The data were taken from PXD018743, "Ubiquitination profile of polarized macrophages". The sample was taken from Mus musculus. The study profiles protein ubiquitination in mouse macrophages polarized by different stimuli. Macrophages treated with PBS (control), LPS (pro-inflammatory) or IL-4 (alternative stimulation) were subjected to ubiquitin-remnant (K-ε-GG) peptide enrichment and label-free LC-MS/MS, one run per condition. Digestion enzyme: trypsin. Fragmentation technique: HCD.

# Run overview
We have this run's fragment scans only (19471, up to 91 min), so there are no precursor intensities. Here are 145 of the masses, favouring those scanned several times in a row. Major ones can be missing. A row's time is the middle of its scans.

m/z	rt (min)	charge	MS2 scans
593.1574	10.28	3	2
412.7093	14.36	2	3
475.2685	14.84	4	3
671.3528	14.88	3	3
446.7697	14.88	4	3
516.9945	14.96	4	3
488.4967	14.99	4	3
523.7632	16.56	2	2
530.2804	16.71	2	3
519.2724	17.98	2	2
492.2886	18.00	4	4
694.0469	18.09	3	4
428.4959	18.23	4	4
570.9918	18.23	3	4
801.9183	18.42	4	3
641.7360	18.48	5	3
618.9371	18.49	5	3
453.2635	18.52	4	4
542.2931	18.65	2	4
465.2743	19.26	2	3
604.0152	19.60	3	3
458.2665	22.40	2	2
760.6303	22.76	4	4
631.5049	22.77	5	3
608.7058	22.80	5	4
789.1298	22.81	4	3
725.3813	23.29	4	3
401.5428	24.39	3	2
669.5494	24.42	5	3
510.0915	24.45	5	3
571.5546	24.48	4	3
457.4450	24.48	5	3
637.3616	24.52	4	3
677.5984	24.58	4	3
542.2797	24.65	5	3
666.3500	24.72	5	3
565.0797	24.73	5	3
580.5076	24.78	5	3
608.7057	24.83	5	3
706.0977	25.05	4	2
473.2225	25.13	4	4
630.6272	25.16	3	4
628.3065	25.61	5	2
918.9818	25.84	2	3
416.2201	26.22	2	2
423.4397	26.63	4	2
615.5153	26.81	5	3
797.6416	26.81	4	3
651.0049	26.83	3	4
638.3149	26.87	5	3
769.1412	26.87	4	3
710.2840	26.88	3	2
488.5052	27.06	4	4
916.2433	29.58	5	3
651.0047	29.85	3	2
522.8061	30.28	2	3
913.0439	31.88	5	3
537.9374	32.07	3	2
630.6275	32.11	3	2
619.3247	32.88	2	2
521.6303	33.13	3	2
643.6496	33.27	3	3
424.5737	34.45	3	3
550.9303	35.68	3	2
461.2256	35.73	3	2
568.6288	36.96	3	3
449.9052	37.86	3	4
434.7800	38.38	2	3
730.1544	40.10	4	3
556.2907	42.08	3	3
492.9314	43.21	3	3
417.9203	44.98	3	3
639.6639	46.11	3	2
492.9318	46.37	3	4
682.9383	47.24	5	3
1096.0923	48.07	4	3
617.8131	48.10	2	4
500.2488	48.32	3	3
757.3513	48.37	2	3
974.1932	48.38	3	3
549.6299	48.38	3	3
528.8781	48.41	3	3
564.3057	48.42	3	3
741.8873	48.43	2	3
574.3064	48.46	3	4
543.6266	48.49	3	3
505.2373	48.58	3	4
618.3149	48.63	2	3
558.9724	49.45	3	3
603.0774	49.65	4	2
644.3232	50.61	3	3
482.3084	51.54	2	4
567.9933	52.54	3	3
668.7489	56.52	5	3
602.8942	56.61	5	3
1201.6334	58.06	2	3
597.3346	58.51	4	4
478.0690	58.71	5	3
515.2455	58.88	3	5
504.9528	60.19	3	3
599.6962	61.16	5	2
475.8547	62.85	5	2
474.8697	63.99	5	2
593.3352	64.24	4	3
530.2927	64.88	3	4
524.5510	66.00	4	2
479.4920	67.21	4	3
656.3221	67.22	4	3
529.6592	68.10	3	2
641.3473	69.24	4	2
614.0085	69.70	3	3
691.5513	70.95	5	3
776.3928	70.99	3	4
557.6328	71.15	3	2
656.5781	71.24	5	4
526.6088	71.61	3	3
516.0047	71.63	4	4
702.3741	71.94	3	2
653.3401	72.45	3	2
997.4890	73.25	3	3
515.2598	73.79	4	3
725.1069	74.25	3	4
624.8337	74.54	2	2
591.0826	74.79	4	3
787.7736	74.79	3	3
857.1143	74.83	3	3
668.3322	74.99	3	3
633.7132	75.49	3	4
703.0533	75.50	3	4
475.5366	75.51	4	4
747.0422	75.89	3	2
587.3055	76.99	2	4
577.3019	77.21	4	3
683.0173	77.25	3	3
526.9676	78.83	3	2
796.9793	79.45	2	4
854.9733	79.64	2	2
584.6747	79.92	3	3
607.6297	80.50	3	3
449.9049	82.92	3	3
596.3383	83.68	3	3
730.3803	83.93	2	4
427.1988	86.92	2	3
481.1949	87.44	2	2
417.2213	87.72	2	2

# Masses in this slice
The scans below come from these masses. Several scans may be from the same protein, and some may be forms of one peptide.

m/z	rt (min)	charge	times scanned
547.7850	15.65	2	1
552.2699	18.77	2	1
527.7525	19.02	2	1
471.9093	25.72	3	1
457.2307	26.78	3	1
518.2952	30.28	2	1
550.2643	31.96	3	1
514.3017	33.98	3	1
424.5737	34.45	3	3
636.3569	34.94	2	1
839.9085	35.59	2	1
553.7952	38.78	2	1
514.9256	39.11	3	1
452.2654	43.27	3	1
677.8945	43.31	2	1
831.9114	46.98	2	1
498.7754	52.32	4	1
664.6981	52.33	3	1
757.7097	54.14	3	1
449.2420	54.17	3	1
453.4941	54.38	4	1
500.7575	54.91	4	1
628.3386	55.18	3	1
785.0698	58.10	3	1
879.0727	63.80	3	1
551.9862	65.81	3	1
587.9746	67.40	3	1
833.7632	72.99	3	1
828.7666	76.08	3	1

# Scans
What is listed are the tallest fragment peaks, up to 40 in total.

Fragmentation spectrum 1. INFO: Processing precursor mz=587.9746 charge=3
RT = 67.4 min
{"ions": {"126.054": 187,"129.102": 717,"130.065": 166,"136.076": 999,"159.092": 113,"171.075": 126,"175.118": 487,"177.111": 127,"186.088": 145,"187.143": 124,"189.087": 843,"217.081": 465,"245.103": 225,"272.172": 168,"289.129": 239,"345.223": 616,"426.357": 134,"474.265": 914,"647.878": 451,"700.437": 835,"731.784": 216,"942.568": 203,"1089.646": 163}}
Annotated peaks:
y_1 +R	175.118
y_3 +GI	345.223
y_4 +E	474.265
y_6 +LL	700.437
y_7 +K(gg)	942.568
y_8 +F	1089.646
b_2 +SE	217.081
a_2	189.087
Putative IDs:
1) SEDNLNFK(gg)LLEGIR (near certain)
From: Golgi-associated kinase 1B (Gask1b, Q3UPI1)

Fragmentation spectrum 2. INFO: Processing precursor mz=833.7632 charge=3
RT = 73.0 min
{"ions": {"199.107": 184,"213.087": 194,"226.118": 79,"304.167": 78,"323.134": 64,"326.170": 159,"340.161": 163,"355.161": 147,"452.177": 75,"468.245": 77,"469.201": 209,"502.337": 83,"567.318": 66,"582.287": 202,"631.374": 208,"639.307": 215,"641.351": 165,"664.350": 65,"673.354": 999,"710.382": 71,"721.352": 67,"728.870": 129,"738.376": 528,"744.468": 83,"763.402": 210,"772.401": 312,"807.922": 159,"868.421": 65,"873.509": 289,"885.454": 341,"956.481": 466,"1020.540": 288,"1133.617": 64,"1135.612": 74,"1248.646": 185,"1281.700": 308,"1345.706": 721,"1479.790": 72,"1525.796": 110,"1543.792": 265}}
Annotated peaks:
y_3 +K(gg)IK	502.337
y_4 +E	631.374
y_5 +L	744.468
y_6 +E	873.509
y_7 +M(ox)	1020.540
y_8 +L	1133.617
y_8²⁺	567.318
y_9 +D	1248.646
y_10 +P	1345.706
y_10²⁺	673.354
y_12 +PT	1543.792
y_12²⁺	772.401
y_13²⁺ +A	807.922
b_3 +NPQ	340.161
b_4 +E	469.201
b_5 +L	582.287
b_6 +G	639.307
b_7 +V	738.376
b_8 +F	885.454
b_9 +A	956.481
y_10-CH4SO	1281.700
y_10-CH4SO²⁺	641.351
y_10-H2O²⁺	664.350
y_12-H2O	1525.796
y_12-H2O²⁺	763.402
b_3-NH3	323.134
b_4-NH3	452.177
b_7-NH3	721.352
b_8-NH3	868.421
a_7	710.382
int(PT)	199.107
int(PD)	213.087
int(PQ)	226.118
int(GVF)	304.167
int(PDL)	326.170
int(PQE)	355.161
int(PQEL)	468.245
Putative IDs:
1) NPQELGVFAPTPDLM(ox)ELEK(gg)IK (near certain)
From: Ras and Rab interactor 2 (Rin2, Q9D684)

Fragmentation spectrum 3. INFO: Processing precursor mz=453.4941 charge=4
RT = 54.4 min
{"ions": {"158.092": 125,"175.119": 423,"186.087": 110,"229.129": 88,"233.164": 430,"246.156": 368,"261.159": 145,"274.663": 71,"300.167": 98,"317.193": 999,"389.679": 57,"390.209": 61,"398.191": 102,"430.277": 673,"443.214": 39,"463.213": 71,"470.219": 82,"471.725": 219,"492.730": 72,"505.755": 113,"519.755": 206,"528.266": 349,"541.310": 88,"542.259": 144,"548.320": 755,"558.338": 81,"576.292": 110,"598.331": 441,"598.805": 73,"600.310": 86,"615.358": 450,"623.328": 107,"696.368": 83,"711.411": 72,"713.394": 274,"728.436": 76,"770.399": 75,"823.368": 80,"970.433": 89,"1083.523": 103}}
Annotated peaks:
y_1 +R	175.119
y_2 +A	246.156
y_3 +A	317.193
y_4 +L	430.277
y_5 +Q	558.338
y_6 +G	615.358
y_7 +L	728.436
b_2 +LF	261.159
b_7²⁺	492.730
b_8 +V	1083.523
b_8²⁺	542.259
b_9²⁺ +L	598.805
y_1-NH3	158.092
y_2-NH3	229.129
y_3-NH3	300.167
y_5-NH3	541.310
y_6-NH3	598.331
y_7-NH3	711.411
a_2	233.164
int(GQ)	186.087
Putative IDs:
1) LFDDHK(gg)NVLGQLAAR (near certain)
From: ATP-dependent RNA helicase DHX58 (Dhx58, Q99J87)

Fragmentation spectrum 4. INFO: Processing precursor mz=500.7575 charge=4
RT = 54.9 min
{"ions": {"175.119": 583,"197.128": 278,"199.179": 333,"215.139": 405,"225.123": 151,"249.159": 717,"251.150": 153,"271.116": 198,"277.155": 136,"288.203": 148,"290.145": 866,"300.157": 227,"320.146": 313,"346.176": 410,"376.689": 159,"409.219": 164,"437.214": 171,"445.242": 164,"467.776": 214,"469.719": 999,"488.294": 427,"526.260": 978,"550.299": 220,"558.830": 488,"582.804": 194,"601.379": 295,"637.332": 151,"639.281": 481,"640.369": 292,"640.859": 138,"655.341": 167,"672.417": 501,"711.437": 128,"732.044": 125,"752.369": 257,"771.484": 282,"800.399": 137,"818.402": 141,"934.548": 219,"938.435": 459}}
Annotated peaks:
y_1 +R	175.119
y_2 +D	290.145
y_5 +HPD	639.281
y_5²⁺	320.146
y_6 +L	752.369
y_6²⁺	376.689
y_8 +GE	938.435
y_8²⁺	469.719
y_9²⁺ +I	526.260
y_10²⁺ +I	582.804
b_2-H2O	225.123
b_5-H2O	655.341
b_6-H2O	818.402
a_2	215.139
int(YI-CO)	249.159
int(LH)	251.150
int(YI)	277.155
int(IGE)	300.157
int(GELH)	437.214
Putative IDs:
1) ELSK(gg)TYIIGELHPDDR (very likely)
From: Cytochrome b5 (Cyb5a, P56395)

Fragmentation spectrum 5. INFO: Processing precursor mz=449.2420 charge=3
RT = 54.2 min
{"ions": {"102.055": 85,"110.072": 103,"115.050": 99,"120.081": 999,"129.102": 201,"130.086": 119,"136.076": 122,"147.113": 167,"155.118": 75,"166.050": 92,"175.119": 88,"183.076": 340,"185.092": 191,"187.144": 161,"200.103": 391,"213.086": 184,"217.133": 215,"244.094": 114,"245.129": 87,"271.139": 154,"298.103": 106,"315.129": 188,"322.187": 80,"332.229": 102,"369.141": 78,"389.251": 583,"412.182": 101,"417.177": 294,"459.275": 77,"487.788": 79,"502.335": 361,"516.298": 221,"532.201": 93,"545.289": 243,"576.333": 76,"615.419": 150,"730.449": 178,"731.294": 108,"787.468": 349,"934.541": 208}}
Annotated peaks:
y_1 +K	147.113
y_2 +K(gg)	389.251
y_3 +I	502.335
y_4 +L	615.419
y_5 +D	730.449
y_6 +G	787.468
y_7 +F	934.541
y_8²⁺ +P	516.298
b_2 +AQ	200.103
b_3 +D	315.129
b_4 +P	412.182
b_7 +FGD	731.294
y_1-H2O	129.102
y_1-NH3	130.086
b_2-NH3	183.076
b_3-NH3	298.103
int(DP-CO)	185.092
int(DP)	213.086
int(PF-CO)	217.133
int(QD)	244.094
int(PF)	245.129
int(DPFG)	417.177
imm(F)	120.081
Putative IDs:
1) AQDPFGDLIK(gg)K (near certain)
From: ATP-dependent RNA helicase DHX58 (Dhx58, Q99J87)

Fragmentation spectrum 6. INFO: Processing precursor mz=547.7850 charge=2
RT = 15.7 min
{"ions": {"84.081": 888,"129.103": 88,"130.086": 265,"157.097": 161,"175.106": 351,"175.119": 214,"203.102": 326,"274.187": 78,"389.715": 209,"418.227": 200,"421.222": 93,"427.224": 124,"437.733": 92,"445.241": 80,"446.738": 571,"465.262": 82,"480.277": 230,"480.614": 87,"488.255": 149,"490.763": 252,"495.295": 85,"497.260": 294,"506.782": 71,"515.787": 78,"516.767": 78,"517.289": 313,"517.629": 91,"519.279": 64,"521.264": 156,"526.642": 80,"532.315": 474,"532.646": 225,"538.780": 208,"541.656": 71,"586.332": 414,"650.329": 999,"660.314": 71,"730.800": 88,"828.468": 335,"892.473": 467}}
Annotated peaks:
y_1 +R	175.119
y_2 +V	274.187
y_3 +M(ox)	421.222
y_5 +TQ	650.329
y_6 +K(gg)	892.473
y_6²⁺	446.738
y_7²⁺ +T	497.260
b_2 +TT	203.102
b_3 +K(gg)	445.241
y_5-CH4SO	586.332
y_6-CH4SO	828.468
y_6-H2O²⁺	437.733
y_7-CH4SO²⁺	465.262
y_7-H2O²⁺	488.255
a_2	175.106
p-CH4SO²⁺	515.787
p-H2O²⁺	538.780
Putative IDs:
1) TTK(gg)TQM(ox)VR (near certain)
From: ATP-dependent RNA helicase DHX58 (Dhx58, Q99J87)

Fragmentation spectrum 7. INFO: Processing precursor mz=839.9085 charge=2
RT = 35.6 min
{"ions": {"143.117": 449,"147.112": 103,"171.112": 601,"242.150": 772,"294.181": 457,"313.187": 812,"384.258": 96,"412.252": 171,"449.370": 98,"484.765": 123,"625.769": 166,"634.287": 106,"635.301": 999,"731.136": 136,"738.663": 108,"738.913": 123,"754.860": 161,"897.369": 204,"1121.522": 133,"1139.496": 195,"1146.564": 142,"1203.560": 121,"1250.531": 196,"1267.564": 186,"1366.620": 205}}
Annotated peaks:
y_1 +K	147.112
y_2 +F	294.181
y_5 +PDE	635.301
y_7 +M(ox)D	897.369
y_8 +K(gg)	1139.496
y_9 +Q	1267.564
y_9²⁺	634.287
y_10 +V	1366.620
y_12²⁺ +AA	754.860
b_2 +AV	171.112
b_3 +A	242.150
b_4 +A	313.187
b_5 +V	412.252
y_9-CH4SO	1203.560
y_9-NH3	1250.531
y_9-NH3²⁺	625.769
a_2	143.117
a_5	384.258
Putative IDs:
1) AVAAVQK(gg)M(ox)DPDEFK (near certain)
From: ATP-dependent RNA helicase DHX58 (Dhx58, Q99J87)

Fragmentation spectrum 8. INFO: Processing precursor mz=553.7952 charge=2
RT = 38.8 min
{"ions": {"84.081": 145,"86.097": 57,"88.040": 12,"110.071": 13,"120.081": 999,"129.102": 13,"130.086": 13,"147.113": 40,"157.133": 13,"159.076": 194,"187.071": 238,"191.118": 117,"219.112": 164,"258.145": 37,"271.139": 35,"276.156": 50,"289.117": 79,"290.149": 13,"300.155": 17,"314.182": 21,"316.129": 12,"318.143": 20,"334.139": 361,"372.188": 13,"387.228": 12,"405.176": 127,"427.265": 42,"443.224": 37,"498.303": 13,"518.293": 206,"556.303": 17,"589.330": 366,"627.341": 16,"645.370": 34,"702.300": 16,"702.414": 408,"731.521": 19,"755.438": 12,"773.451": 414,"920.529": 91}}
Annotated peaks:
y_1 +K	147.113
y_2 +E	276.156
y_3 +K(gg)	518.293
y_4 +A	589.330
y_5 +L	702.414
y_6 +A	773.451
y_6²⁺	387.228
b_2 +DA	187.071
b_3 +F	334.139
b_4 +A	405.176
y_1-H2O	129.102
y_1-NH3	130.086
y_2-H2O	258.145
y_6-H2O	755.438
b_3-H2O	316.129
a_1	88.040
a_2	159.076
int(AF-CO)	191.118
int(AF)	219.112
int(AFA)	290.149
int(AK(gg))	314.182
int(K(gg)E)	372.188
int(LAK(gg))	427.265
int(AK(gg)E)	443.224
int(ALAK(gg))	498.303
imm(K-NH3)	84.081
imm(L/I)	86.097
imm(F)	120.081
Putative IDs:
1) DAFALAK(gg)EK (near certain)
From: 26S proteasome regulatory subunit 6A (Psmc3, O88685)

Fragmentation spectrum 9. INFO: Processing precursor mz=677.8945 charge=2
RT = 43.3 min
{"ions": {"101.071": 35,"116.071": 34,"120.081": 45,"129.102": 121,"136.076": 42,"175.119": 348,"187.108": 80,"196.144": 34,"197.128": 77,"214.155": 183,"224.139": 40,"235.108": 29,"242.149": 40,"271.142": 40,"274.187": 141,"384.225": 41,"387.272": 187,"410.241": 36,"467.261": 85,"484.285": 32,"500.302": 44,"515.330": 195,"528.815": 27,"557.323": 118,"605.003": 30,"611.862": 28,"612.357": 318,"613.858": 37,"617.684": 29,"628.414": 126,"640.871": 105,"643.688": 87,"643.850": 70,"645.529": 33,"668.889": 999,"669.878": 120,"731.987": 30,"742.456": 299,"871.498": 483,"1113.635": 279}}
Annotated peaks:
y_1 +R	175.119
y_2 +V	274.187
y_3 +L	387.272
y_4 +Q	515.330
y_5 +L	628.414
y_6 +N	742.456
y_7 +E	871.498
y_8 +K(gg)	1113.635
y_8²⁺	557.323
y_9²⁺ +L	613.858
b_2 +QL	242.149
b_3 +K(gg)	484.285
b_2-H2O	224.139
b_3-NH3	467.261
a_1	101.071
a_2	214.155
p-H2O²⁺	668.889
Putative IDs:
1) QLK(gg)ENLQLVR (near certain)
From: Ras and Rab interactor 2 (Rin2, Q9D684)

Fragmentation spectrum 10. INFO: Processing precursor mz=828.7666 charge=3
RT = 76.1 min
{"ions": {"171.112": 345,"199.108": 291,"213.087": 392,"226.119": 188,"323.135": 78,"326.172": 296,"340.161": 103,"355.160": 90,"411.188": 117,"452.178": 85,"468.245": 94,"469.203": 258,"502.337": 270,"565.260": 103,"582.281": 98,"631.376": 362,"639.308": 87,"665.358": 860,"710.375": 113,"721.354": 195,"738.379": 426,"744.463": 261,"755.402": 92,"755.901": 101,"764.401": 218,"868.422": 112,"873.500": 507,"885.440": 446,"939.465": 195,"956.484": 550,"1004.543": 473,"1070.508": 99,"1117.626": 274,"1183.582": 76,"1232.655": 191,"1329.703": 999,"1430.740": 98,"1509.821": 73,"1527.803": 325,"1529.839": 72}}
Annotated peaks:
y_3 +K(gg)IK	502.337
y_4 +E	631.376
y_5 +L	744.463
y_6 +E	873.500
y_7 +M	1004.543
y_8 +L	1117.626
y_9 +D	1232.655
y_10 +P	1329.703
y_10²⁺	665.358
y_11 +T	1430.740
y_12 +P	1527.803
y_12²⁺	764.401
b_3 +NPQ	340.161
b_4 +E	469.203
b_5 +L	582.281
b_6 +G	639.308
b_7 +V	738.379
b_8 +F	885.440
b_9 +A	956.484
y_12-H2O²⁺	755.402
y_12-NH3²⁺	755.901
b_3-NH3	323.135
b_4-NH3	452.178
b_5-NH3	565.260
b_7-NH3	721.354
b_8-NH3	868.422
b_9-NH3	939.465
int(LG)	171.112
int(PT)	199.108
int(PD)	213.087
int(PQ)	226.119
int(PDL)	326.172
int(PQE)	355.160
int(PTPD)	411.188
int(PQEL)	468.245
Putative IDs:
1) NPQELGVFAPTPDLMELEK(gg)IK picked at isotope +1 (near certain)
From: Ras and Rab interactor 2 (Rin2, Q9D684)

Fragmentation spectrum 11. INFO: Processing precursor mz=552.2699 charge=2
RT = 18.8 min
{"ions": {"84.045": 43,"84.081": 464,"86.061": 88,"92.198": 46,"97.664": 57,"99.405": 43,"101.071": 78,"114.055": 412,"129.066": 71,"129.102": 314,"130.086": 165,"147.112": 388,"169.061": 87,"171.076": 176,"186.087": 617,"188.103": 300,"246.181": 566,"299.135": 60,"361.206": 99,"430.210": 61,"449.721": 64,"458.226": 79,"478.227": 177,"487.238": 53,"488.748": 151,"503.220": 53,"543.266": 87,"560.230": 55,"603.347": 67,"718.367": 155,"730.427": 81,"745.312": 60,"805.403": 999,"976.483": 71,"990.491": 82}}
Annotated peaks:
y_1 +K	147.112
y_2 +V	246.181
y_3 +D	361.206
y_4 +K(gg)	603.347
y_5 +D	718.367
y_6 +S	805.403
y_8 +GQ	990.491
b_1 +(ac)-A	114.055
b_2 +G	171.076
b_3 +Q	299.135
y_1-H2O	129.102
y_1-NH3	130.086
y_7-H2O²⁺	458.226
y_8-NH3²⁺	487.238
a_1	86.061
p-H2O²⁺	543.266
int(GQ)	186.087
int(SDK(gg)D)	560.230
imm(Q-NH3)	84.045
imm(K-NH3)	84.081
imm(Q)	101.071
Putative IDs:
1) (ac)-AGQSDK(gg)DVK (near certain)
From: Cytochrome b5 (Cyb5a, P56395)

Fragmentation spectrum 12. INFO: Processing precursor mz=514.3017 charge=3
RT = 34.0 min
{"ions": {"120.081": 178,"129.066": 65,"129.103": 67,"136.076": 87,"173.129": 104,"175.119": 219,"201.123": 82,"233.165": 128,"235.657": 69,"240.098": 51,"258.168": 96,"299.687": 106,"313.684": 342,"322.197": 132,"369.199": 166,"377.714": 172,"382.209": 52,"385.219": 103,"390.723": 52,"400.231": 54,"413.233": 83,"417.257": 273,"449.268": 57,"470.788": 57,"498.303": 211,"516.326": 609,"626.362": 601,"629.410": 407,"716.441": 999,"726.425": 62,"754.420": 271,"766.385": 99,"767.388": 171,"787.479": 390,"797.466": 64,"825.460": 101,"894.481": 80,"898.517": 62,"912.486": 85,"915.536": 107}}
Annotated peaks:
y_1 +R	175.119
y_2 +K(gg)	417.257
y_3 +V	516.326
y_4 +L	629.410
y_5 +S	716.441
y_6 +A	787.479
y_7 +Q	915.536
b_3 +IRD	385.219
b_4 +L	498.303
b_5 +Q	626.362
b_5²⁺	313.684
b_6 +Q	754.420
b_6²⁺	377.714
b_7 +A	825.460
b_7²⁺	413.233
b_8 +S	912.486
y_2-NH3	400.231
y_7-NH3	898.517
y_7-H2O²⁺	449.268
b_6-NH3²⁺	369.199
b_8-H2O	894.481
a_6	726.425
a_7	797.466
int(SL-CO)	173.129
int(SL)	201.123
Putative IDs:
1) IRDLQQASLVK(gg)R (near certain)
From: ATP-dependent RNA helicase DHX58 (Dhx58, Q99J87)

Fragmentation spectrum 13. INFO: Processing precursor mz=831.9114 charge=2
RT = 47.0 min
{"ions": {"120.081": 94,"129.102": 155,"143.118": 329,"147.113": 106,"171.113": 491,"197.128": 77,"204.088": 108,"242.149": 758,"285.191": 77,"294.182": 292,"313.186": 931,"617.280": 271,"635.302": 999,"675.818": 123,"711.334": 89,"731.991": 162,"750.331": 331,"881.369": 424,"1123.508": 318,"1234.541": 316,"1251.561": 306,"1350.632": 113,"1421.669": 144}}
Compared with scan 7, this peptide measures about 15.99 Da lighter. Recurring here: that scan's b_2, b_3, b_4, y_1, y_2 and y_5. Moved by the same mass: that scan's y_7 to 881.369, y_8 to 1123.508, y_9 to 1251.561, y_10 to 1350.632.
Annotated peaks:
y_1 +K	147.113
y_2 +F	294.182
y_5 +PDE	635.302
y_6 +D	750.331
y_7 +M	881.369
y_8 +K(gg)	1123.508
y_9 +Q	1251.561
y_10 +V	1350.632
y_10²⁺	675.818
y_11 +A	1421.669
y_11²⁺	711.334
b_2 +AV	171.113
b_3 +A	242.149
b_4 +A	313.186
y_1-H2O	129.102
y_9-NH3	1234.541
y_9-H2O²⁺	617.280
a_2	143.118
a_4	285.191
imm(F)	120.081
Putative IDs:
1) AVAAVQK(gg)MDPDEFK (near certain)
From: ATP-dependent RNA helicase DHX58 (Dhx58, Q99J87)

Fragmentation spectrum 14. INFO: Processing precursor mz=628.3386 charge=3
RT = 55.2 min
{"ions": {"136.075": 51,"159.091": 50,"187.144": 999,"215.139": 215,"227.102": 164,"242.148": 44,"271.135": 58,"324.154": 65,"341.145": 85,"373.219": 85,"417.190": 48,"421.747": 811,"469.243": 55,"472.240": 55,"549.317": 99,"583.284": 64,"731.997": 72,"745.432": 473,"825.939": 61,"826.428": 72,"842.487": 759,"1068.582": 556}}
Annotated peaks:
y_4	549.317
y_6 +PV	745.432
y_6²⁺	373.219
y_7 +P	842.487
y_7²⁺	421.747
y_9 +PE	1068.582
b_2 +TL	215.139
b_4 +QE	472.240
y_13-H2O²⁺	825.939
y_13-NH3²⁺	826.428
a_2	187.144
int(PE)	227.102
int(LQ)	242.148
int(PEP)	324.154
int(K(gg)PE)	469.243
Putative IDs:
1) TLQETK(gg)PEPPVNFLR (very likely)
From: Protein-L-isoaspartate O-methyltransferase domain-containing protein 2 (Pcmtd2, Q8BHD8)

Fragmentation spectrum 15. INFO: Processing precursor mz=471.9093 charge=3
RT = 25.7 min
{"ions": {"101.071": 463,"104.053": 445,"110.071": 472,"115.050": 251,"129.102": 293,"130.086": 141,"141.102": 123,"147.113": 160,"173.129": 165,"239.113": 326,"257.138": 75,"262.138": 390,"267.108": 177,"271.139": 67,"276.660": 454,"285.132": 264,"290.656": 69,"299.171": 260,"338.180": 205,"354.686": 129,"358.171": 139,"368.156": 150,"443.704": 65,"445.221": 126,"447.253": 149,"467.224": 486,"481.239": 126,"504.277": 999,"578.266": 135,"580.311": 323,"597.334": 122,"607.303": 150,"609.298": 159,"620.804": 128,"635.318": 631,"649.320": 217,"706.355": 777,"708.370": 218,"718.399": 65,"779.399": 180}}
Annotated peaks:
y_1 +K	147.113
y_2 +D	262.138
y_3 +K(gg)	504.277
y_4 +M	635.318
y_5 +A	706.355
y_9²⁺	607.303
b_3 +VTH	338.180
b_4 +E	467.224
b_5 +L	580.311
b_5²⁺	290.656
b_6 +Q	708.370
b_6²⁺	354.686
b_7 +A	779.399
y_1-H2O	129.102
y_1-NH3	130.086
y_10-NH3²⁺	649.320
a_2	173.129
int(TH)	239.113
int(HE)	267.108
int(K(gg)D)	358.171
int(THE)	368.156
int(AMK(gg))	445.221
int(THEL)	481.239
imm(Q)	101.071
imm(M)	104.053
imm(H)	110.071
Putative IDs:
1) VTHELQAMK(gg)DK (near certain)
From: 26S proteasome regulatory subunit 6A (Psmc3, O88685)

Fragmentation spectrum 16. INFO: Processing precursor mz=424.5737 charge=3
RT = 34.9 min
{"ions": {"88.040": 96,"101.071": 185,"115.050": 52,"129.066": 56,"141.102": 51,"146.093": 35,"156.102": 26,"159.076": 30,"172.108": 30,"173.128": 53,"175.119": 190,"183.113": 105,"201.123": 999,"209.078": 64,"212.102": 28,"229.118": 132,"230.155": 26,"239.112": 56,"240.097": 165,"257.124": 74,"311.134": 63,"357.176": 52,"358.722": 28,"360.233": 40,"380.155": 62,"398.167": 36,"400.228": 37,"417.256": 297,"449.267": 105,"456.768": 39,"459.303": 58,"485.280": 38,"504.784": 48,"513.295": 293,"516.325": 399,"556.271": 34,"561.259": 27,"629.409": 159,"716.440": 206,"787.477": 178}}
Compared with scan 12, the neutral mass is about 269.18 Da lighter. Recurring here: scan 12's y_1, y_2, y_3, y_4, y_5 and y_6. Moved by the same mass: that scan's b_4 to 229.118 (b_2 here), b_5 to 357.176 (b_3 here), b_7 to 556.271 (b_5 here).
Annotated peaks:
y_1 +R	175.119
y_2 +K(gg)	417.256
y_3 +V	516.325
y_4 +L	629.409
y_5 +S	716.440
y_5²⁺	358.722
y_6 +A	787.477
b_2 +DL	229.118
b_3 +Q	357.176
b_5 +QA	556.271
y_2-NH3	400.228
y_7-H2O²⁺	449.267
y_8-H2O²⁺	513.295
a_1	88.040
a_2	201.123
int(AS)	159.076
int(QQ)	257.124
imm(Q)	101.071
Putative IDs:
1) DLQQASLVK(gg)R (near certain)
From: ATP-dependent RNA helicase DHX58 (Dhx58, Q99J87)

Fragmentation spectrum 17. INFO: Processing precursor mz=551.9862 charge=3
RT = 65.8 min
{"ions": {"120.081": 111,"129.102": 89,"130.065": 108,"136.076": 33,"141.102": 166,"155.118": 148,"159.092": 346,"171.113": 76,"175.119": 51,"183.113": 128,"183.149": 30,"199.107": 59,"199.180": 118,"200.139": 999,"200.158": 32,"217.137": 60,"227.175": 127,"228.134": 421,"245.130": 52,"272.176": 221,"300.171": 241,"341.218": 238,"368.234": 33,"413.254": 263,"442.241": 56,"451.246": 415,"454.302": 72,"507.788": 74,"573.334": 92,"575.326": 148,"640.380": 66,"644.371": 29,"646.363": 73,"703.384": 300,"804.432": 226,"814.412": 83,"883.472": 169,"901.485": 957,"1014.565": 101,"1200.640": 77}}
Annotated peaks:
y_1 +R	175.119
y_4 +GK(gg)T	575.326
y_5 +A	646.363
y_6 +G	703.384
y_7 +T	804.432
y_8 +P	901.485
y_8²⁺	451.246
y_9 +L	1014.565
y_9²⁺	507.788
y_10 +W	1200.640
b_2 +NI	228.134
b_3 +I	341.218
b_4 +I	454.302
b_5 +W	640.380
y_8-H2O	883.472
y_8-H2O²⁺	442.241
a_2	200.139
int(PT-CO)	171.113
int(PT)	199.107
int(II-CO)	199.180
int(II)	227.175
int(IW-CO)	272.176
int(IW)	300.171
int(IIW)	413.254
imm(W)	159.092
Putative IDs:
1) NIIIWLPTGAGK(gg)TR (near certain)
From: ATP-dependent RNA helicase DHX58 (Dhx58, Q99J87)

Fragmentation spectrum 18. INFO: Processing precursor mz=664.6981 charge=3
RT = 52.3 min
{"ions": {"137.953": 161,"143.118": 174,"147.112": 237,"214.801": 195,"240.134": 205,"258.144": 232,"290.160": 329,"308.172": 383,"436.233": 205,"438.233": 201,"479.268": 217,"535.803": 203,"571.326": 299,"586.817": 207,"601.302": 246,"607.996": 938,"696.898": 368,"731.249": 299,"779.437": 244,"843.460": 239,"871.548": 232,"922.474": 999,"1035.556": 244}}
Annotated peaks:
y_1 +K	147.112
y_3 +YQ	438.233
y_4 +Y	601.302
y_7 +AIH	922.474
y_8 +L	1035.556
y_9²⁺ +H	586.817
y_15³⁺	607.996
b_3 +GLH	308.172
b_4 +Q	436.233
b_9²⁺	479.268
b_10²⁺ +L	535.803
b_11²⁺ +A	571.326
y_2-NH3	258.144
b_3-H2O	290.160
a_2	143.118
Putative IDs:
1) GLHQLGLTHLAIHYYQK (near certain)
From: General transcription factor IIIC, polypeptide 3 (Gtf3c3, Q3TMP1)

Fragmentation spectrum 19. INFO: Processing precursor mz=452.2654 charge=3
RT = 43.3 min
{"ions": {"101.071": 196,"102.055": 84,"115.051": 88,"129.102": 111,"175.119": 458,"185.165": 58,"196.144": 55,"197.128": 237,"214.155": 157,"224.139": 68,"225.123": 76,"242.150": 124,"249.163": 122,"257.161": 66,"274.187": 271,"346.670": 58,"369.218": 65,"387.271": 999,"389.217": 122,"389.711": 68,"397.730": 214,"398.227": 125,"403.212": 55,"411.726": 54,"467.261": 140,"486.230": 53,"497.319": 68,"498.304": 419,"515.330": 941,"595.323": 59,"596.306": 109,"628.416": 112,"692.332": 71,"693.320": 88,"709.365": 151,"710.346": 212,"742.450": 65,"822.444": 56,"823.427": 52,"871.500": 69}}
The same neutral mass as scan 9, in a different charge state and at about the same time. Shared peaks include scan 9's b_2, y_1, y_2, y_3, y_4, y_5, y_6 and y_7.
Annotated peaks:
y_1 +R	175.119
y_2 +V	274.187
y_3 +L	387.271
y_4 +Q	515.330
y_5 +L	628.416
y_6 +N	742.450
y_7 +E	871.500
b_2 +QL	242.150
y_2-NH3	257.161
y_4-H2O	497.319
y_4-NH3	498.304
b_2-H2O	224.139
b_2-NH3	225.123
b_3-NH3	467.261
b_4-H2O	595.323
b_4-NH3	596.306
b_5-H2O	709.365
b_5-NH3	710.346
b_6-H2O	822.444
b_6-NH3	823.427
b_6-H2O²⁺	411.726
a_1	101.071
a_2	214.155
int(K(gg)EN)	486.230
imm(E)	102.055
Putative IDs:
1) QLK(gg)ENLQLVR (near certain)
From: Ras and Rab interactor 2 (Rin2, Q9D684)

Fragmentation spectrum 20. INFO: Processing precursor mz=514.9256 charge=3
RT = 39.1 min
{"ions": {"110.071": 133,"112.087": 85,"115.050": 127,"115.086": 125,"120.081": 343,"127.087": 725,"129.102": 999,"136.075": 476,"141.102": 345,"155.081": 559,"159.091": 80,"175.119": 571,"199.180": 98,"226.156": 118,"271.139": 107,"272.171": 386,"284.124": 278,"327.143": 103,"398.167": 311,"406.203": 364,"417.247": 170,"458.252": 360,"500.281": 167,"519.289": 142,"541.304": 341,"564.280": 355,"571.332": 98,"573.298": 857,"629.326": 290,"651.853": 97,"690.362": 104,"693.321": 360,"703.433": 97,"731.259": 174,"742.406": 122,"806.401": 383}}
Annotated peaks:
y_1 +R	175.119
y_3 +LE	417.247
y_4 +M(ox)	564.280
y_5 +E	693.321
y_6 +L	806.401
y_8²⁺ +PK(gg)	573.298
b_2 +GP	155.081
b_3 +E	284.124
b_4 +N	398.167
y_4-CH4SO	500.281
y_5-CH4SO	629.326
y_6-CH4SO	742.406
y_8-CH4SO²⁺	541.304
a_2	127.087
imm(R-NH3)	112.087
Putative IDs:
1) GPENPK(gg)LEM(ox)LER (near certain)
From: ATP-dependent RNA helicase DHX58 (Dhx58, Q99J87)

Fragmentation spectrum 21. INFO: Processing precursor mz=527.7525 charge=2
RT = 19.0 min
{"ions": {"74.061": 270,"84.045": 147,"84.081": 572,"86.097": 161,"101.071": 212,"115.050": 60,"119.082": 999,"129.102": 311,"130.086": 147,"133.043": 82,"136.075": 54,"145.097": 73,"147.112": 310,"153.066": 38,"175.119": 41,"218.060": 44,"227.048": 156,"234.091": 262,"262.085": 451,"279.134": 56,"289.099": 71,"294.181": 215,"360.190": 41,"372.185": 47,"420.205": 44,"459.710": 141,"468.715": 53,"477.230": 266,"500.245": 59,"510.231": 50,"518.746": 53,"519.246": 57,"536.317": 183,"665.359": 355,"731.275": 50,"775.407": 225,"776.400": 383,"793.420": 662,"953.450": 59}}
Annotated peaks:
y_1 +K	147.112
y_2 +F	294.181
y_3 +K(gg)	536.317
y_4 +E	665.359
y_5 +Q	793.420
y_6 +C(cam)	953.450
y_6²⁺	477.230
b_2 +TC(cam)	262.085
y_1-H2O	129.102
y_1-NH3	130.086
y_5-H2O	775.407
y_6-NH3²⁺	468.715
a_1	74.061
a_2	234.091
p-H2O²⁺	518.746
int(EK(gg))	372.185
int(QEK(gg))	500.245
imm(E-H2O)	84.045
imm(K-NH3)	84.081
imm(Q)	101.071
imm(C(cam))	133.043
p-H2O²⁺+i	519.246
Putative IDs:
1) TC(cam)QEK(gg)FK (near certain)
From: OCIA domain-containing protein 1 (Ociad1, Q9CRD0)

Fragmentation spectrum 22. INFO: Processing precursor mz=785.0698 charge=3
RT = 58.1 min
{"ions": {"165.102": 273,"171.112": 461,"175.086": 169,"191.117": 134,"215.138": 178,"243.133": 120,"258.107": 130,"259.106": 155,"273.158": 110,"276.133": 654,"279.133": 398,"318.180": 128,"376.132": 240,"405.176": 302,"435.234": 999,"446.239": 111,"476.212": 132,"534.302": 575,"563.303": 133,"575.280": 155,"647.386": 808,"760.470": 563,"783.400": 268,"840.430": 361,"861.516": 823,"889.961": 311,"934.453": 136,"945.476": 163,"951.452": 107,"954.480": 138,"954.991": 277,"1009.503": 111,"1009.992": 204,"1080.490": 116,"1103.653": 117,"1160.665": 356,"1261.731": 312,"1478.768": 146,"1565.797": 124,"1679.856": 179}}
Annotated peaks:
y_2 +PY	279.133
y_3 +R	435.234
y_4 +V	534.302
y_5 +L	647.386
y_6 +L	760.470
y_7 +T	861.516
y_8 +K(gg)	1103.653
y_9 +G	1160.665
y_10 +T	1261.731
y_12 +GC(cam)	1478.768
y_13 +S	1565.797
y_13²⁺	783.400
y_14 +N	1679.856
y_14²⁺	840.430
y_15²⁺ +V	889.961
y_16²⁺ +E	954.480
b_2 +VA	171.112
b_3 +F	318.180
b_4 +Q	446.239
b_5 +E	575.280
y_16-H2O²⁺	945.476
y_17-H2O²⁺	1009.503
y_17-NH3²⁺	1009.992
int(TL)	215.138
int(QE)	258.107
int(FQ)	276.133
int(FQE)	405.176
int(AFQE)	476.212
Putative IDs:
1) VAFQEVNSGC(cam)TGK(gg)TLLVRPY (near certain)
From: Ras and Rab interactor 2 (Rin2, Q9D684)

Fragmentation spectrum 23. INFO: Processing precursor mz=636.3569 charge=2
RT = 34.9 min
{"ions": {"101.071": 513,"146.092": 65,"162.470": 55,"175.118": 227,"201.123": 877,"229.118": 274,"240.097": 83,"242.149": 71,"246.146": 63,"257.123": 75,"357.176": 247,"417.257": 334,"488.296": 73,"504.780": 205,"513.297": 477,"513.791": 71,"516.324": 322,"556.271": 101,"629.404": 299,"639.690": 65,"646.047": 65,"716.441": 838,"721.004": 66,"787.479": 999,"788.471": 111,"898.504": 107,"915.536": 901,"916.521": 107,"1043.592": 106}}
Same neutral mass as scan 16, at another charge and at about the same time. Recurring here: that scan's b_3, b_5, y_1, y_2, y_3, y_4, y_5 and y_6.
Annotated peaks:
y_1 +R	175.118
y_2 +K(gg)	417.257
y_3 +V	516.324
y_4 +L	629.404
y_5 +S	716.441
y_6 +A	787.479
y_7 +Q	915.536
y_8 +Q	1043.592
b_2 +DL	229.118
b_3 +Q	357.176
b_5 +QA	556.271
y_7-NH3	898.504
y_8-H2O²⁺	513.297
y_8-NH3²⁺	513.791
a_2	201.123
int(LQ)	242.149
int(QQ)	257.123
imm(Q)	101.071
Putative IDs:
1) DLQQASLVK(gg)R (near certain)
From: ATP-dependent RNA helicase DHX58 (Dhx58, Q99J87)

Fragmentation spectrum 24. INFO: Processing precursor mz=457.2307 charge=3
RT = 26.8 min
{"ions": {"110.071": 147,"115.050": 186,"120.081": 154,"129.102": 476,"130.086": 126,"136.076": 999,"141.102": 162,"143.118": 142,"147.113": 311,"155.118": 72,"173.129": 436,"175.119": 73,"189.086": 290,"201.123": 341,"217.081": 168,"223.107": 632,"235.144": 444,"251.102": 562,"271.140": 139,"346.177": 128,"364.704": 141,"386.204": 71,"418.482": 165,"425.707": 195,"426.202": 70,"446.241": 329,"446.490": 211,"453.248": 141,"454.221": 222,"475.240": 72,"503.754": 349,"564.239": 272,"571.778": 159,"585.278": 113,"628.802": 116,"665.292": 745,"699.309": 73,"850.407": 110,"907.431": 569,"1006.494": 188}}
Annotated peaks:
y_1 +K	147.113
y_4 +C(cam)QE	564.239
y_5 +T	665.292
y_6 +K(gg)	907.431
y_6²⁺	454.221
y_7 +V	1006.494
y_7²⁺	503.754
y_8²⁺ +Y	585.278
y_9²⁺ +S	628.802
b_2 +LS	201.123
y_1-H2O	129.102
y_1-NH3	130.086
y_3-H2O	386.204
b_3-H2O	346.177
a_2	173.129
int(SY-CO)	223.107
int(SY)	251.102
imm(Y)	136.076
Putative IDs:
1) LSYVK(gg)TC(cam)QEK (near certain)
From: OCIA domain-containing protein 1 (Ociad1, Q9CRD0)

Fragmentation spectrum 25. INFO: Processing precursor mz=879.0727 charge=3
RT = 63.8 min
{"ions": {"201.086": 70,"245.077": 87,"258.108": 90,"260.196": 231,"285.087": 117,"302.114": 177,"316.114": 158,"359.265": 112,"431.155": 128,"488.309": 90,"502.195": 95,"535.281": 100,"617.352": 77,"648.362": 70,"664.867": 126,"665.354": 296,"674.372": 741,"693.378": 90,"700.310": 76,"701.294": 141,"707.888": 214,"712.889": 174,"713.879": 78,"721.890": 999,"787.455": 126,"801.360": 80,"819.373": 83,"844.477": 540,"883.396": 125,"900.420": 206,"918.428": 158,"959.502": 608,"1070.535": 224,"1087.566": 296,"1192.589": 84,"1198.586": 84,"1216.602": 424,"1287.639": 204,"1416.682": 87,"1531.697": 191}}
Annotated peaks:
y_2 +LK	260.196
y_3 +V	359.265
y_4 +E	488.309
y_5 +E	617.352
y_6 +G	674.372
y_7 +I	787.455
y_8 +G	844.477
y_9 +D	959.502
y_10 +Q	1087.566
y_11 +E	1216.602
y_12 +A	1287.639
y_13 +E	1416.682
y_14 +D	1531.697
b_2 +QE	258.108
b_6	819.373
b_7 +V	918.428
y_10-NH3	1070.535
y_10-H2O²⁺	535.281
y_11-H2O	1198.586
b_5-H2O	700.310
b_5-NH3	701.294
b_6-H2O	801.360
b_7-H2O	900.420
int(EA)	201.086
int(DE)	245.077
int(WD)	302.114
int(DEA)	316.114
int(WDE)	431.155
int(WDEA)	502.195
Putative IDs:
1) QEK(gg)M(ox)ATVWDEAEQDGIGEEVLK (very likely)
From: 26S proteasome regulatory subunit 6A (Psmc3, O88685)

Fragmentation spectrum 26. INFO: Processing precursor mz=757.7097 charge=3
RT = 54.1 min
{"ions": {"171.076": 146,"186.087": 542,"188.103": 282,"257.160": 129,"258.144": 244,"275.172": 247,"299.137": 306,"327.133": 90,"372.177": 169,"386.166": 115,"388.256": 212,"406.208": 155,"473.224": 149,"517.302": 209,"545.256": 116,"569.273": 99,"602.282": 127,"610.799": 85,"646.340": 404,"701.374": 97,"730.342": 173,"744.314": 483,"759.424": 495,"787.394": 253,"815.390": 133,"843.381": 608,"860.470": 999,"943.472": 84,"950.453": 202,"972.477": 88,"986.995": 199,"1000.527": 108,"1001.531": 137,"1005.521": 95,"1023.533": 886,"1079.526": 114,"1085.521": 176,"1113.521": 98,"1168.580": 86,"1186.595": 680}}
Annotated peaks:
y_2 +QK	275.172
y_3 +I	388.256
y_4 +E	517.302
y_5 +E	646.340
y_6 +L	759.424
y_7 +T	860.470
y_8 +Y	1023.533
y_9 +Y	1186.595
y_14²⁺	943.472
y_15²⁺ +S	986.995
y_17²⁺ +GQ	1079.526
b_2 +(ac)-AG	171.076
b_3 +Q	299.137
b_4 +S	386.166
b_7 +DKD	744.314
b_8 +V	843.381
b_9 +K(gg)	1085.521
y_2-H2O	257.160
y_2-NH3	258.144
y_8-H2O	1005.521
y_9-H2O	1168.580
a_8	815.390
int(GQ)	186.087
int(YY)	327.133
int(LEE)	372.177
int(K(gg)Y)	406.208
int(TLEE)	473.224
int(K(gg)YY)	569.273
Putative IDs:
1) (ac)-AGQSDKDVK(gg)YYTLEEIQK (near certain)
From: Cytochrome b5 (Cyb5a, P56395)

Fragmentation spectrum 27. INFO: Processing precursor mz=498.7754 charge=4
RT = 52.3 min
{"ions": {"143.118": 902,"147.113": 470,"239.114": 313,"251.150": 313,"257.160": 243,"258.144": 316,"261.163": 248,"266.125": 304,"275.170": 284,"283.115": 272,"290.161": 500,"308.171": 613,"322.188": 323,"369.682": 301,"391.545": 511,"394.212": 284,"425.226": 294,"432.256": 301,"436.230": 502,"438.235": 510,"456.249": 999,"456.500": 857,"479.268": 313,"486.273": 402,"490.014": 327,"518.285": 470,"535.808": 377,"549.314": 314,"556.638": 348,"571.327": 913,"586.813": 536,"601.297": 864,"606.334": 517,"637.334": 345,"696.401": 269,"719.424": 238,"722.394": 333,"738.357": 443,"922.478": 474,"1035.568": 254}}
The same neutral mass as scan 18, in a different charge state and at about the same time. The peaks in common include scan 18's b_10²⁺, b_11²⁺, y_1, y_3, y_4, y_7, y_8 and y_9²⁺.
Annotated peaks:
y_1 +K	147.113
y_2 +Q	275.170
y_3 +Y	438.235
y_4 +Y	601.297
y_5 +H	738.357
y_5²⁺	369.682
y_7 +AI	922.478
y_8 +L	1035.568
y_8²⁺	518.285
y_9²⁺ +H	586.813
y_9³⁺	391.545
y_10²⁺ +T	637.334
y_10³⁺	425.226
y_12²⁺ +GL	722.394
y_15⁴⁺ +HQL	456.249
b_3 +GLH	308.171
b_4 +Q	436.230
b_5 +L	549.314
b_6 +G	606.334
b_7 +L	719.424
b_9²⁺ +TH	479.268
b_10²⁺ +L	535.808
b_11²⁺ +A	571.327
b_13²⁺ +IH	696.401
y_2-H2O	257.160
y_2-NH3	258.144
b_3-H2O	290.161
a_2	143.118
int(TH)	239.114
int(LH)	251.150
int(HQ)	266.125
int(HLA)	322.188
y_15⁴⁺+i	456.500
Putative IDs:
1) GLHQLGLTHLAIHYYQK (near certain)
From: General transcription factor IIIC, polypeptide 3 (Gtf3c3, Q3TMP1)

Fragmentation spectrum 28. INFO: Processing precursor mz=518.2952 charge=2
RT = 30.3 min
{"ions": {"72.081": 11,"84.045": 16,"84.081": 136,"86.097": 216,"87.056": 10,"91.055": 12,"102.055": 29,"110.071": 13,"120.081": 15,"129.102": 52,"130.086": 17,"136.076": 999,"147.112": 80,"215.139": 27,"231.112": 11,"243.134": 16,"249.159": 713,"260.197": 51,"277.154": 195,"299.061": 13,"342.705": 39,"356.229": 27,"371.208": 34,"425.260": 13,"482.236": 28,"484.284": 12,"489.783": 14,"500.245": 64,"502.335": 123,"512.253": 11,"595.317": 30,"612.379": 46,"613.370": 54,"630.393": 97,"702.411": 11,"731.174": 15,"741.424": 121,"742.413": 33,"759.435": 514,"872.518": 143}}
Annotated peaks:
y_1 +K	147.112
y_2 +L	260.197
y_3 +K(gg)	502.335
y_4 +Q	630.393
y_5 +E	759.435
y_6 +L	872.518
b_2 +YL	277.154
y_1-H2O	129.102
y_1-NH3	130.086
y_4-H2O	612.379
y_4-NH3	613.370
y_5-H2O	741.424
y_5-NH3	742.413
a_2	249.159
int(LE-CO)	215.139
int(LE)	243.134
int(K(gg)L)	356.229
int(EQK(gg)-H2O)	482.236
int(QK(gg)L)	484.284
int(EQK(gg))	500.245
imm(E-H2O)	84.045
imm(K-NH3)	84.081
imm(L/I)	86.097
imm(E)	102.055
imm(Y)	136.076
Putative IDs:
1) YLEQK(gg)LK (near certain)
From: ATP-dependent RNA helicase DHX58 (Dhx58, Q99J87)

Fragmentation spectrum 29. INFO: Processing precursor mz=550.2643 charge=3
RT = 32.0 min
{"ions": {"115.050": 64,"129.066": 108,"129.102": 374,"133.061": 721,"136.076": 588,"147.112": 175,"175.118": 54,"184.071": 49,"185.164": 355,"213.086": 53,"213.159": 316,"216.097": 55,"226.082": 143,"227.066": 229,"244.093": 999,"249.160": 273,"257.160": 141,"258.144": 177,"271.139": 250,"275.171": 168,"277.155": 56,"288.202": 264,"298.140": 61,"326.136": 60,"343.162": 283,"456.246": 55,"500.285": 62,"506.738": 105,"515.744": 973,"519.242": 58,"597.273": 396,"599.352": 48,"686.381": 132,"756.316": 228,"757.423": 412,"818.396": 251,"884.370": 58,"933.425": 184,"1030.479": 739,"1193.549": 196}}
Annotated peaks:
y_1 +K	147.112
y_2 +Q	275.171
y_4 +ED	519.242
y_6 +GK(gg)	818.396
y_7 +D	933.425
y_8 +P	1030.479
y_8²⁺	515.744
y_9 +Y	1193.549
y_9²⁺	597.273
b_2 +DQ	244.093
b_3 +V	343.162
b_4 +I	456.246
y_1-H2O	129.102
y_2-H2O	257.160
y_2-NH3	258.144
y_8-H2O²⁺	506.738
b_2-H2O	226.082
b_2-NH3	227.066
b_3-NH3	326.136
a_2	216.097
int(VI-CO)	185.164
int(PD)	213.086
int(VI)	213.159
int(IY-CO)	249.160
int(IY)	277.155
int(PDGK(gg)ED)	756.316
imm(Y)	136.076
Putative IDs:
1) DQVIYPDGK(gg)EDQK (near certain)
From: ATP-binding cassette sub-family D member 3 (Abcd3, P55096)

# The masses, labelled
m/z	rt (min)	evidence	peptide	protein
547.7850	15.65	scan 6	TTK(gg)TQM(ox)VR	Dhx58
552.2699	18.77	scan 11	(ac)-AGQSDK(gg)DVK	Cyb5a
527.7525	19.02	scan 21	TC(cam)QEK(gg)FK	Ociad1
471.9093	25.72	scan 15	VTHELQAMK(gg)DK	Psmc3
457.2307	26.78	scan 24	LSYVK(gg)TC(cam)QEK	Ociad1
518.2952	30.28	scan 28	YLEQK(gg)LK	Dhx58
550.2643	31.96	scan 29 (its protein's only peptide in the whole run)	DQVIYPDGK(gg)EDQK	Abcd3 (rests on one peptide)
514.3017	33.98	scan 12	IRDLQQASLVK(gg)R	Dhx58
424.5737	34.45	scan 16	DLQQASLVK(gg)R	Dhx58
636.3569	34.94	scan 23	DLQQASLVK(gg)R	Dhx58
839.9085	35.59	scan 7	AVAAVQK(gg)M(ox)DPDEFK	Dhx58
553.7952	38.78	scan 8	DAFALAK(gg)EK	Psmc3
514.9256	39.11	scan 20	GPENPK(gg)LEM(ox)LER	Dhx58
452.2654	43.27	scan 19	QLK(gg)ENLQLVR	Rin2
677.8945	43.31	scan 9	QLK(gg)ENLQLVR	Rin2
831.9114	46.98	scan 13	AVAAVQK(gg)MDPDEFK	Dhx58
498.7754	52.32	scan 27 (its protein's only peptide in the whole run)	GLHQLGLTHLAIHYYQK	Gtf3c3 (rests on one peptide)
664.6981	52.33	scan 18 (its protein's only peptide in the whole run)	GLHQLGLTHLAIHYYQK	Gtf3c3 (rests on one peptide)
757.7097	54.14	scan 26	(ac)-AGQSDKDVK(gg)YYTLEEIQK	Cyb5a
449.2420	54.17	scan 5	AQDPFGDLIK(gg)K	Dhx58
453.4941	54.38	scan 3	LFDDHK(gg)NVLGQLAAR	Dhx58
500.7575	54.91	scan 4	ELSK(gg)TYIIGELHPDDR	Cyb5a
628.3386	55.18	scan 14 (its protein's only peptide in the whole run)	TLQETK(gg)PEPPVNFLR	Pcmtd2 (rests on one peptide)
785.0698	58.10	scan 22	VAFQEVNSGC(cam)TGK(gg)TLLVRPY	Rin2
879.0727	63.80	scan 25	QEK(gg)M(ox)ATVWDEAEQDGIGEEVLK	Psmc3
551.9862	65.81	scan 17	NIIIWLPTGAGK(gg)TR	Dhx58
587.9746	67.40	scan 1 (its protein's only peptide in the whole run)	SEDNLNFK(gg)LLEGIR	Gask1b (rests on one peptide)
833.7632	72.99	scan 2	NPQELGVFAPTPDLM(ox)ELEK(gg)IK	Rin2
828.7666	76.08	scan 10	NPQELGVFAPTPDLMELEK(gg)IK picked at isotope +1	Rin2

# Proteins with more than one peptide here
- Scans 2, 9, 10, 19 and 22: 3 peptides of Ras and Rab interactor 2 (Rin2, Q9D684). These scans cover residues 632-641, 644-664 and 802-821 of its 903 residues.
- Scans 3, 5, 6, 7, 12, 13, 16, 17, 20, 23 and 28: 9 peptides of ATP-dependent RNA helicase DHX58 (Dhx58, Q99J87). These scans cover residues 19-32, 149-155, 225-235, 315-322, 330-356, 506-519 and 522-533 of its 678 residues.
- Scans 4, 11 and 26: 3 peptides of Cytochrome b5 (Cyb5a, P56395). These scans cover residues 2-19 and 74-89 of its 134 residues.
- Scans 8, 15 and 25: 3 peptides of 26S proteasome regulatory subunit 6A (Psmc3, O88685). These scans cover residues 17-38, 65-75 and 273-281 of its 442 residues.
- Scans 21 and 24: 2 peptides of OCIA domain-containing protein 1 (Ociad1, Q9CRD0). These scans cover residues 92-103 of its 247 residues.